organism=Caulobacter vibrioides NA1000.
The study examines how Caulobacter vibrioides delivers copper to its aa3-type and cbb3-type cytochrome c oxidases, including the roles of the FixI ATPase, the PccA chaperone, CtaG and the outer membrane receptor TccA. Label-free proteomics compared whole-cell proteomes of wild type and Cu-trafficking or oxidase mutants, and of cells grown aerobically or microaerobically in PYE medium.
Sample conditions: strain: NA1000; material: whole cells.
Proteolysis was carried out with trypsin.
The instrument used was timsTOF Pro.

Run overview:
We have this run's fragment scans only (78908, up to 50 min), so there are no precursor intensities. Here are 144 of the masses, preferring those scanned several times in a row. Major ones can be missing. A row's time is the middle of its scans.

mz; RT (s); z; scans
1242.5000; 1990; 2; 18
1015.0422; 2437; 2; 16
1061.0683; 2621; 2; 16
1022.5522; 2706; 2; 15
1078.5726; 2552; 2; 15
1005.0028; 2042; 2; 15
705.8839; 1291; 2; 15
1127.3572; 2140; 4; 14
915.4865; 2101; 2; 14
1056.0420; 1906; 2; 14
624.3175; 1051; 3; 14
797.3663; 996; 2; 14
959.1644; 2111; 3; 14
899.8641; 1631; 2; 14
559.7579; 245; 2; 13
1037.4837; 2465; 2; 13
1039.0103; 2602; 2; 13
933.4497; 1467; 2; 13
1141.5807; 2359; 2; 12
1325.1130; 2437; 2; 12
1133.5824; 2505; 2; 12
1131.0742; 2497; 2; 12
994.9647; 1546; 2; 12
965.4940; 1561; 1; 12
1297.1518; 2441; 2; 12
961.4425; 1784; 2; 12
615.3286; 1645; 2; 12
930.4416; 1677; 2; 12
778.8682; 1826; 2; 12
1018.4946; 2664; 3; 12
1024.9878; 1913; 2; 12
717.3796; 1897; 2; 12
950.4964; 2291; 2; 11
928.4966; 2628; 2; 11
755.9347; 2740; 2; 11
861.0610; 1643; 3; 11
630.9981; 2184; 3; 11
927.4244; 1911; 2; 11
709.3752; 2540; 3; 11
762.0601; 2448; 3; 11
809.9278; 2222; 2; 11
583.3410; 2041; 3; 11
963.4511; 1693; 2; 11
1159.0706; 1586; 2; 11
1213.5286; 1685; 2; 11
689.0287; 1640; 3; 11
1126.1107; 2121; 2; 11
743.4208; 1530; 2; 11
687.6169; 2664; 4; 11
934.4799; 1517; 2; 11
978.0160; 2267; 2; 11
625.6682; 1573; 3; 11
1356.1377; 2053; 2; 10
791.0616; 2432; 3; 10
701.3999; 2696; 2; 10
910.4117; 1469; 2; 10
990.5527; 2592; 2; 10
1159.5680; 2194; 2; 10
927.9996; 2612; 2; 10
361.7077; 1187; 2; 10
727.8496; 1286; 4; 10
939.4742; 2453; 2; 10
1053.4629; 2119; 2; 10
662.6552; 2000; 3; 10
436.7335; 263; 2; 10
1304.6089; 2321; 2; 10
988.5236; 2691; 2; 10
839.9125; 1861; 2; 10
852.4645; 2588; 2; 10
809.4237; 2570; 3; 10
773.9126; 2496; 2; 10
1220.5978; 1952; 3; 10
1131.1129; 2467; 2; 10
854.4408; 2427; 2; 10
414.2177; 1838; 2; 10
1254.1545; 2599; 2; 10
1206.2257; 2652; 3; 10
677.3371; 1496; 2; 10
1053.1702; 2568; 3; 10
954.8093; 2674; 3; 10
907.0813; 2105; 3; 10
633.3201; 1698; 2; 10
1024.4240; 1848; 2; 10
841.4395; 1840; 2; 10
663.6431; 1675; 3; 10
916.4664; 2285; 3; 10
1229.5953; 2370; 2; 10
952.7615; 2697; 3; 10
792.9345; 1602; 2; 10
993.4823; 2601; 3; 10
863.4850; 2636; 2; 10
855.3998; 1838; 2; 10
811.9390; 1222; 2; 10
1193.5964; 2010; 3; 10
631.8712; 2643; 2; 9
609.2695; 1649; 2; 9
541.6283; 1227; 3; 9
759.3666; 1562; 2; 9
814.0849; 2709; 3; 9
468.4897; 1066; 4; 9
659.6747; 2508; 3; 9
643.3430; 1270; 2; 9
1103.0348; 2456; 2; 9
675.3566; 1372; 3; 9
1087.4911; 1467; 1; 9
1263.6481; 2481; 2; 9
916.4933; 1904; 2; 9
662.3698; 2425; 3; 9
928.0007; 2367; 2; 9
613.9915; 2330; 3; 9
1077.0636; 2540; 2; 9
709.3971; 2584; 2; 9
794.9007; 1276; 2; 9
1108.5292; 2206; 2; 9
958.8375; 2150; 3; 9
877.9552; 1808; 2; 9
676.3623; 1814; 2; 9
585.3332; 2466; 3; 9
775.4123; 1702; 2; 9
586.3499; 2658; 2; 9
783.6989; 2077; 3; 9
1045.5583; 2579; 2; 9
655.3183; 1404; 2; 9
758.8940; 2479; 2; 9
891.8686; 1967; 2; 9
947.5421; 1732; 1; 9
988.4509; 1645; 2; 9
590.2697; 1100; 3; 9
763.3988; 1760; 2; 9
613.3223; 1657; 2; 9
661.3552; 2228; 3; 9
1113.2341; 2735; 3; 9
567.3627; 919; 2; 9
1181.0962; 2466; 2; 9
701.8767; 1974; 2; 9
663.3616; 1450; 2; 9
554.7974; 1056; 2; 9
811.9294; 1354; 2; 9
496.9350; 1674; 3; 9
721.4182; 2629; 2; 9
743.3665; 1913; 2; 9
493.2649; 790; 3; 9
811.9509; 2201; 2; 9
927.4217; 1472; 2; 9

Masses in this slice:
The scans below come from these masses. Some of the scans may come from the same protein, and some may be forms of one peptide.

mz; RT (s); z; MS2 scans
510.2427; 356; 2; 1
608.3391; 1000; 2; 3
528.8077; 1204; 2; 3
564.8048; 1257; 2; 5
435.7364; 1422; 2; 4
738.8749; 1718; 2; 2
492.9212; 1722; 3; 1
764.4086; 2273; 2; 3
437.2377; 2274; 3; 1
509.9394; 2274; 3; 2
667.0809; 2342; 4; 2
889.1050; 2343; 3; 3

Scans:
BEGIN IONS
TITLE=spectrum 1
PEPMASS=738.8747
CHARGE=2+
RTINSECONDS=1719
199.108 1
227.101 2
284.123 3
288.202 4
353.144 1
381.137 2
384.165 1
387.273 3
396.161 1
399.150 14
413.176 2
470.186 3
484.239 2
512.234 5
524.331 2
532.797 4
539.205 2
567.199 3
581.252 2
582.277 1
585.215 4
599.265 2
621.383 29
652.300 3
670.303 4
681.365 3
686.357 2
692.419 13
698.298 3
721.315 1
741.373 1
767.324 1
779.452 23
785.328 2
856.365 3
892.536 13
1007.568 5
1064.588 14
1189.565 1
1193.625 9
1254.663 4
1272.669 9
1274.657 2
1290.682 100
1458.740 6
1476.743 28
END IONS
First choice: DAPEGDLSAPHVIR, secure
Fragment assignments: 288.202 (y2) | 387.273 (y3) | 524.331 (y4) | 621.383 (y5) | 692.419 (y6) | 779.452 (y7) | 892.536 (y8) | 1007.568 (y9) | 1064.588 (y10) | 532.797 (y10^2) | 1193.625 (y11) | 1290.682 (y12) | 681.365 (y13^2) | 284.123 (b3) | 470.186 (b5) | 585.215 (b6) | 698.298 (b7) | 785.328 (b8) | 856.365 (b9) | 1189.565 (b12) | 1272.669 (y12-H2O) | 567.199 (b6-H2O) | 767.324 (b8-H2O) | 670.303 (a7) | 1476.743 (prec) | 199.108 (internal PE-CO) | 227.101 (internal PE) | 399.150 (internal PEGD) | 512.234 (internal PEGDL) | 599.265 (internal PEGDLS)

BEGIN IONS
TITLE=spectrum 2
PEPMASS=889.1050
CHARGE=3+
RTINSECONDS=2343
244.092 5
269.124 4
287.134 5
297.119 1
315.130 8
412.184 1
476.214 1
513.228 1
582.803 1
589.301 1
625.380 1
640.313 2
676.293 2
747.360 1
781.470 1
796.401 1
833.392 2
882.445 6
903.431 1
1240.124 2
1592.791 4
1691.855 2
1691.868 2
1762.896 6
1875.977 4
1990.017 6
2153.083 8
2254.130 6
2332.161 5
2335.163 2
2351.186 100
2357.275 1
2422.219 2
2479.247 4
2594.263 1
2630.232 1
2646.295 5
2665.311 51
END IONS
First choice: ADGAPTYNLAVVVDDHDMGVTHVIR, secure
Fragment assignments: 625.380 (y5) | 781.470 (y7) | 582.803 (y10^2) | 640.313 (y11^2) | 747.360 (y13^2) | 1592.791 (y14) | 1691.855 (y15) | 1762.896 (y16) | 1875.977 (y17) | 1990.017 (y18) | 2153.083 (y19) | 2254.130 (y20) | 2351.186 (y21) | 2422.219 (y22) | 2479.247 (y23) | 1240.124 (y23^2) | 2594.263 (y24) | 244.092 (b3) | 315.130 (b4) | 412.184 (b5) | 513.228 (b6) | 676.293 (b7) | 903.431 (b9) | 297.119 (b4-H2O) | 287.134 (a4) | 2665.311 (prec) | 476.214 (internal PTYN) | 589.301 (internal PTYNL)

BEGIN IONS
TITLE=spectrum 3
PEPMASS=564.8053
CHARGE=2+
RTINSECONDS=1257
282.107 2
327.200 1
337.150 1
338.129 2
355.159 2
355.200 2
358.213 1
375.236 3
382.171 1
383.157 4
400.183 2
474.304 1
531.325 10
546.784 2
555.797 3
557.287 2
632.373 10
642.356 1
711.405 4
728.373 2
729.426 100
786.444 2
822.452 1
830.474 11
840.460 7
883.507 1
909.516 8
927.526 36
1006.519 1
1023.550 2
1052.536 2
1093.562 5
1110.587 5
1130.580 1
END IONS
First choice: SNPTPTGVVTR, secure
Fragment assignments: 375.236 (y3) | 474.304 (y4) | 531.325 (y5) | 632.373 (y6) | 729.426 (y7) | 830.474 (y8) | 927.526 (y9) | 400.183 (b4) | 909.516 (y9-H2O) | 1023.550 (y10-H2O) | 282.107 (b3-NH3) | 382.171 (b4-H2O) | 383.157 (b4-NH3) | 555.797 (prec-H2O^2) | 355.200 (internal PTGV)

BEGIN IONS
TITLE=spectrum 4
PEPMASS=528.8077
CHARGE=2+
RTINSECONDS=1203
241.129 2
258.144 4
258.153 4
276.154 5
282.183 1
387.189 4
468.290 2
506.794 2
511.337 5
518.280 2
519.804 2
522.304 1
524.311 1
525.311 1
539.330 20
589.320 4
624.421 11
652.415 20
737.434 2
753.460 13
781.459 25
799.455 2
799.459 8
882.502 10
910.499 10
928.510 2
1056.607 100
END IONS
First choice: TRPLALEEK, secure
Fragment assignments: 276.154 (y2) | 518.280 (y4) | 589.320 (y5) | 799.455 (y7) | 258.153 (b2) | 468.290 (b4) | 539.330 (b5) | 652.415 (b6) | 781.459 (b7) | 910.499 (b8) | 258.144 (y2-H2O) | 387.189 (y3-H2O) | 241.129 (b2-NH3) | 522.304 (b5-NH3) | 511.337 (a5) | 624.421 (a6) | 753.460 (a7) | 882.502 (a8) | 519.804 (prec-H2O^2) | 1056.607 (prec) | 282.183 (internal PLA) | 524.311 (internal PLALE)

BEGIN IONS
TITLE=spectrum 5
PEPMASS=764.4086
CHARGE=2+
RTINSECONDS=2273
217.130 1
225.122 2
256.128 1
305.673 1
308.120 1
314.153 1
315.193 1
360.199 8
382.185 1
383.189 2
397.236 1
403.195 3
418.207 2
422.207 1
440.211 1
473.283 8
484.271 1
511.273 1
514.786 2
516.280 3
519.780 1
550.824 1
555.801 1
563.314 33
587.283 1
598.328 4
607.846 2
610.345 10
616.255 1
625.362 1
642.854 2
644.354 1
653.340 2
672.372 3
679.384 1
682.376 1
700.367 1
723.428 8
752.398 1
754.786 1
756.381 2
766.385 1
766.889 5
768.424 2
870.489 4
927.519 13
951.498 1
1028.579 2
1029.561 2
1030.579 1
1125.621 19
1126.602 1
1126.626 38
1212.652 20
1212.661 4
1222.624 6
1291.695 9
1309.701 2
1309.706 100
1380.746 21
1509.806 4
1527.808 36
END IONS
First choice: FAPSPTGFLHIGGAR, secure
Fragment assignments: 360.199 (y4) | 473.283 (y5) | 610.345 (y6) | 723.428 (y7) | 870.489 (y8) | 927.519 (y9) | 1028.579 (y10) | 514.786 (y10^2) | 1125.621 (y11) | 563.314 (y11^2) | 1212.652 (y12) | 1309.701 (y13) | 1380.746 (y14) | 403.195 (b4) | 1291.695 (y13-H2O) | 1527.808 (prec) | 256.128 (internal APS) | 516.280 (internal PTGFL) | 587.283 (internal PSPTGF) | 653.340 (internal PTGFLH)

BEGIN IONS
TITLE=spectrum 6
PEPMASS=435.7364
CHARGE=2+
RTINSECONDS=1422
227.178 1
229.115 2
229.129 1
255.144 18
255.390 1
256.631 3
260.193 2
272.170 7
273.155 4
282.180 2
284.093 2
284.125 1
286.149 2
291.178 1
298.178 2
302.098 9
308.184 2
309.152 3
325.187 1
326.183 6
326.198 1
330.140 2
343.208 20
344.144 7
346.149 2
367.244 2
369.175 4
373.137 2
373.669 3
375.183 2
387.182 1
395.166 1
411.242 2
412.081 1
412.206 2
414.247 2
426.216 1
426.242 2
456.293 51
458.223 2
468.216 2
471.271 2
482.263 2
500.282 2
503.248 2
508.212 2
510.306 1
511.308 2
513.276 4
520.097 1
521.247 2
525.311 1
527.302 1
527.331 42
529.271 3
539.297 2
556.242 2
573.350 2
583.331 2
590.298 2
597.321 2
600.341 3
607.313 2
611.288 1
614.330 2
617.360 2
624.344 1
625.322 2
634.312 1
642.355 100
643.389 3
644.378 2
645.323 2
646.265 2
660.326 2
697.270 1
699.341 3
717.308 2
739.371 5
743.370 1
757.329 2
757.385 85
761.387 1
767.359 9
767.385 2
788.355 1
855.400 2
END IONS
First choice: LDDALAPR, secure
Fragment assignments: 272.170 (y2) | 343.208 (y3) | 456.293 (y4) | 527.331 (y5) | 642.355 (y6) | 757.385 (y7) | 229.115 (b2) | 344.144 (b3) | 255.144 (y2-NH3) | 326.183 (y3-NH3) | 510.306 (y5-NH3) | 624.344 (y6-H2O) | 625.322 (y6-NH3) | 739.371 (y7-H2O) | 282.180 (internal LAP) | 302.098 (internal DDA)

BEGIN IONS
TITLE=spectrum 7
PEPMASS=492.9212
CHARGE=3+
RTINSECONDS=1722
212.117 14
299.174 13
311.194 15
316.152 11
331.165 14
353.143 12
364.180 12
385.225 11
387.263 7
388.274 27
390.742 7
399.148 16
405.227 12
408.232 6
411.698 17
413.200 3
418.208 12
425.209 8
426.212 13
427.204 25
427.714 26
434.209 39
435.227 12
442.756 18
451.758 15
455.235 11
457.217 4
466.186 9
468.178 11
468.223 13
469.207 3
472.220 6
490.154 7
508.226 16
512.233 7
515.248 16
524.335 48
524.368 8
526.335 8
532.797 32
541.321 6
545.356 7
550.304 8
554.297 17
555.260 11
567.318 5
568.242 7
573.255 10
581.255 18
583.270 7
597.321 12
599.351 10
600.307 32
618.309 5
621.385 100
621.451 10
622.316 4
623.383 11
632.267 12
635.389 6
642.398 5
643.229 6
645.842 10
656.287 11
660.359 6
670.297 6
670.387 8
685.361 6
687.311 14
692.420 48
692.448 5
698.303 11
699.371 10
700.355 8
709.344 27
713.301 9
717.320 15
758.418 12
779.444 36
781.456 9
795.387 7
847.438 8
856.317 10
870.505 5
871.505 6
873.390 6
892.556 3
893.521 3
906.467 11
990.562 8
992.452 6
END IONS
Same neutral mass as scan 1, in a different charge state and at about the same time. Shared peaks include scan 1's b7, y4, y5, y6, y7 and y10^2.
First choice: DAPEGDLSAPHVIR, secure
Fragment assignments: 524.335 (y4) | 621.385 (y5) | 311.194 (y5^2) | 692.420 (y6) | 779.444 (y7) | 532.797 (y10^2) | 597.321 (y11^2) | 645.842 (y12^2) | 698.303 (b7) | 316.152 (internal DLS) | 405.227 (internal APHV) | 512.233 (internal PEGDL)

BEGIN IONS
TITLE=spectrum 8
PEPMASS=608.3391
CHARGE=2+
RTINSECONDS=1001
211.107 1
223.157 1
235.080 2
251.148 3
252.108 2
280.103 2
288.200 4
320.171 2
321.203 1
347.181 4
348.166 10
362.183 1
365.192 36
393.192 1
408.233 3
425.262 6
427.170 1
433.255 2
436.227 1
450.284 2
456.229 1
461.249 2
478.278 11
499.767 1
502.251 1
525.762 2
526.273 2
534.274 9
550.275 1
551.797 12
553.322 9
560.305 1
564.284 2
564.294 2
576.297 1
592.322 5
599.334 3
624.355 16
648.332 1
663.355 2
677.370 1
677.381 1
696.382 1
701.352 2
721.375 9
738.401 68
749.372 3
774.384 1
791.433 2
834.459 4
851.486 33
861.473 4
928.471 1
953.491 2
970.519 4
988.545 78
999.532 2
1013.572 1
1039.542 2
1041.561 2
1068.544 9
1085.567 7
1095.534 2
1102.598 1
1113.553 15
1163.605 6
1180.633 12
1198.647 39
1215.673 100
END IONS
First choice: LNHINAQHLR, secure
Fragment assignments: 288.200 (y2) | 425.262 (y3) | 553.322 (y4) | 624.355 (y5) | 738.401 (y6) | 851.486 (y7) | 988.545 (y8) | 1102.598 (y9) | 551.797 (y9^2) | 365.192 (b3) | 478.278 (b4) | 592.322 (b5) | 663.355 (b6) | 928.471 (b8) | 1041.561 (b9) | 408.233 (y3-NH3) | 721.375 (y6-NH3) | 834.459 (y7-NH3) | 1085.567 (y9-NH3) | 211.107 (b2-NH3) | 347.181 (b3-H2O) | 348.166 (b3-NH3) | 461.249 (b4-NH3) | 774.384 (b7-NH3) | 456.229 (b8-NH3^2) | 450.284 (a4) | 599.334 (prec-H2O^2) | 1215.673 (prec) | 223.157 (internal HI-CO) | 251.148 (internal HI) | 252.108 (internal NH)

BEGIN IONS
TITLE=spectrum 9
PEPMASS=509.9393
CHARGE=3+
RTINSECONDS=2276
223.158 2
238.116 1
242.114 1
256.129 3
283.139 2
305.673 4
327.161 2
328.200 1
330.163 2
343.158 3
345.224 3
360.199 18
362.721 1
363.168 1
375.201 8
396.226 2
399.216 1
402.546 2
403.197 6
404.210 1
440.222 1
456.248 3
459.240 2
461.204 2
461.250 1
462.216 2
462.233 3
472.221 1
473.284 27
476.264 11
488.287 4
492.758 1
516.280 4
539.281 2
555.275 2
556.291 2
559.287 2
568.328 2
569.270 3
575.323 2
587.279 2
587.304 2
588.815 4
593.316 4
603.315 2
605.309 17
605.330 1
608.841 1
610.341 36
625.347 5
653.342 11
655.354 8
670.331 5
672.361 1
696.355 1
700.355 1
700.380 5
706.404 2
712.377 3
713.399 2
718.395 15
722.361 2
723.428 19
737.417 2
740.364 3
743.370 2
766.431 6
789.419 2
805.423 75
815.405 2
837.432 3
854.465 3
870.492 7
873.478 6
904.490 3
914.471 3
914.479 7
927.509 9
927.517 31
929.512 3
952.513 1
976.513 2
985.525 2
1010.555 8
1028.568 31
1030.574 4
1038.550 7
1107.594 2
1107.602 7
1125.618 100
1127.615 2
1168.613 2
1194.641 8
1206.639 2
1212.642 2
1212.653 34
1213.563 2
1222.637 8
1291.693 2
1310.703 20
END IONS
The same neutral mass as scan 5, in a different charge state and at about the same time. The peaks in common include scan 5's y5, y6, y7, y8, y9, y10, y11 and y12.
First choice: FAPSPTGFLHIGGAR, secure
Fragment assignments: 360.199 (y4) | 473.284 (y5) | 610.341 (y6) | 305.673 (y6^2) | 723.428 (y7) | 870.492 (y8) | 927.517 (y9) | 1028.568 (y10) | 1125.618 (y11) | 1212.653 (y12) | 655.354 (y13^2) | 403.197 (b4) | 1168.613 (b11) | 593.316 (y6-NH3) | 706.404 (y7-NH3) | 1010.555 (y10-H2O) | 1107.602 (y11-H2O) | 1194.641 (y12-H2O) | 1291.693 (y13-H2O) | 375.201 (a4) | 238.116 (internal APS-H2O) | 256.129 (internal APS) | 516.280 (internal PTGFL) | 587.279 (internal PSPTGF) | 653.342 (internal PTGFLH)

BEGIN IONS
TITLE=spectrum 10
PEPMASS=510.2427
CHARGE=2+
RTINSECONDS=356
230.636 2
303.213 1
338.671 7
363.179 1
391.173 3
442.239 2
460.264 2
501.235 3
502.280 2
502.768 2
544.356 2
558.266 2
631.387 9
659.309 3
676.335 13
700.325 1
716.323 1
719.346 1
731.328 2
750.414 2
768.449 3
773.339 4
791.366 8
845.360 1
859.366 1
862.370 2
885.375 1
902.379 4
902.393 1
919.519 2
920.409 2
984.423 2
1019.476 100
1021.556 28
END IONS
First choice: VEDTDRER, secure
Fragment assignments: 460.264 (y3) | 676.335 (y5) | 338.671 (y5^2) | 791.366 (y6) | 920.409 (y7) | 716.323 (b6) | 845.360 (b7) | 558.266 (y4-NH3) | 659.309 (y5-NH3) | 902.393 (y7-H2O) | 501.235 (prec-H2O^2) | 1019.476 (prec)

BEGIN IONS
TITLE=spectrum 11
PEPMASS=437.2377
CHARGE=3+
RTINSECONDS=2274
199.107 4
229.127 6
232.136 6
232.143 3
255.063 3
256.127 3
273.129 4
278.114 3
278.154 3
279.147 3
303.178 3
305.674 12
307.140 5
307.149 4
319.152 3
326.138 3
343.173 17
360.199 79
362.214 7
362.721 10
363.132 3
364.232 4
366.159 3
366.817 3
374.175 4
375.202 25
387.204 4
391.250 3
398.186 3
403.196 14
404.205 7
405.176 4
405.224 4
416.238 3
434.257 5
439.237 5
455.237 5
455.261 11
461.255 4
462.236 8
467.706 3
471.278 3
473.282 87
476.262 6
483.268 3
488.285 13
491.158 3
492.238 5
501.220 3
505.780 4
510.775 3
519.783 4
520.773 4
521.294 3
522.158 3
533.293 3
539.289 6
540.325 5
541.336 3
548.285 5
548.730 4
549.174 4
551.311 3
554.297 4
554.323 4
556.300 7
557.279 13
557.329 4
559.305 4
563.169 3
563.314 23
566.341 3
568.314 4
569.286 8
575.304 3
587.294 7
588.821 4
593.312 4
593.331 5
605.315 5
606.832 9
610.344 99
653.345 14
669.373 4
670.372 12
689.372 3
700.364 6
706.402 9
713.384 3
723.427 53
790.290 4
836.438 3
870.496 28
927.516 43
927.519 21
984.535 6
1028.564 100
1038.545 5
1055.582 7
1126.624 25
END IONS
Relative to scan 9, the neutral mass is about 218.10 Da lighter. Shared peaks include scan 9's y4, y5, y6, y6^2, y7, y8, y9 and y10.
First choice: PSPTGFLHIGGAR, secure
Fragment assignments: 303.178 (y3) | 360.199 (y4) | 473.282 (y5) | 610.344 (y6) | 305.674 (y6^2) | 723.427 (y7) | 362.214 (y7^2) | 870.496 (y8) | 927.516 (y9) | 1028.564 (y10) | 563.314 (y11^2) | 606.832 (y12^2) | 700.364 (b7) | 229.127 (y2-NH3) | 343.173 (y4-NH3) | 593.312 (y6-NH3) | 706.402 (y7-NH3) | 505.780 (y10-H2O^2) | 199.107 (internal PT) | 364.232 (internal LHI) | 403.196 (internal PTGF) | 653.345 (internal PTGFLH)

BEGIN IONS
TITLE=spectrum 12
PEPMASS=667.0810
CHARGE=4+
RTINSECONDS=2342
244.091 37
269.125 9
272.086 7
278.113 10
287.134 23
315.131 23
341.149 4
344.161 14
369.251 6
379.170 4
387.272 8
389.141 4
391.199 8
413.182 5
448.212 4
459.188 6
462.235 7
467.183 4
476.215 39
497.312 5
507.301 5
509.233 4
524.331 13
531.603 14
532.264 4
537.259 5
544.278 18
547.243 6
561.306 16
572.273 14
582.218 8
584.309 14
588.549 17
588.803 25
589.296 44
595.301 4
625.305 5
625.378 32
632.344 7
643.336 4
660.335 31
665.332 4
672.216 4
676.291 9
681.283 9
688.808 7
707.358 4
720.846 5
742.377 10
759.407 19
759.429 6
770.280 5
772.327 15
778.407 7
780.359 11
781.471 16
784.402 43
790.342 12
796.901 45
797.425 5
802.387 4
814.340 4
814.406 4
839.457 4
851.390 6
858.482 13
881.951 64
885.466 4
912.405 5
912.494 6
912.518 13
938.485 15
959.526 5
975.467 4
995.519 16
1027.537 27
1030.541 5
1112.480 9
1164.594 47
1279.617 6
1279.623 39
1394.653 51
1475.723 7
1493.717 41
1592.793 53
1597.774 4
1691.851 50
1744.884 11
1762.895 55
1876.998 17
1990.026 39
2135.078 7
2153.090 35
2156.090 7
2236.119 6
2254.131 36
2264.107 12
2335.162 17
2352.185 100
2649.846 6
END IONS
Same neutral mass as scan 2, at another charge and at about the same time. Recurring here: that scan's y5, y7, y14, y15, y16, y18, y19 and y20.
First choice: ADGAPTYNLAVVVDDHDMGVTHVIR, secure
Fragment assignments: 387.272 (y3) | 524.331 (y4) | 625.378 (y5) | 781.471 (y7) | 912.518 (y8) | 1027.537 (y9) | 1164.594 (y10) | 1279.623 (y11) | 1394.653 (y12) | 1493.717 (y13) | 1592.793 (y14) | 796.901 (y14^2) | 531.603 (y14^3) | 1691.851 (y15) | 1762.895 (y16) | 881.951 (y16^2) | 938.485 (y17^2) | 1990.026 (y18) | 995.519 (y18^2) | 2153.090 (y19) | 2254.131 (y20) | 784.402 (y21^3) | 244.091 (b3) | 315.131 (b4) | 676.291 (b7) | 790.342 (b8) | 507.301 (y4-NH3) | 1475.723 (y13-H2O) | 1744.884 (y16-H2O) | 2135.078 (y19-H2O) | 2236.119 (y20-H2O) | 772.327 (b8-H2O) | 287.134 (a4) | 278.113 (internal YN) | 341.149 (internal DGAP) | 369.251 (internal AVVV) | 391.199 (internal YNL) | 462.235 (internal YNLA) | 476.215 (internal PTYN) | 589.296 (internal PTYNL) | 660.335 (internal PTYNLA)

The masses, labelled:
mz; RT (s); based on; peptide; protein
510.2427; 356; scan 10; VEDTDRER; gltX
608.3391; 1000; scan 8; LNHINAQHLR; gltX
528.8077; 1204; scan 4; TRPLALEEK; gltX
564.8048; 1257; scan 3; SNPTPTGVVTR; gltX
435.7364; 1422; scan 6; LDDALAPR; gltX
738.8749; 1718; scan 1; DAPEGDLSAPHVIR; gltX
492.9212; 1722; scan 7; DAPEGDLSAPHVIR; gltX
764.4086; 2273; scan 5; FAPSPTGFLHIGGAR; gltX
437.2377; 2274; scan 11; PSPTGFLHIGGAR; gltX
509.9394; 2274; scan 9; FAPSPTGFLHIGGAR; gltX
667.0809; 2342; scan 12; ADGAPTYNLAVVVDDHDMGVTHVIR; gltX
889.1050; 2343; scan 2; ADGAPTYNLAVVVDDHDMGVTHVIR; gltX

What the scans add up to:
- Scans 1, 2, 3, 4, 5, 6, 7, 8, 9, 10, 11 and 12: 9 peptides of Glutamate--tRNA ligase (gltX, Q9A721). These scans cover residues 2-27, 47-54, 131-144, 178-202, 306-315, 372-380 and 462-469 of its 470 residues.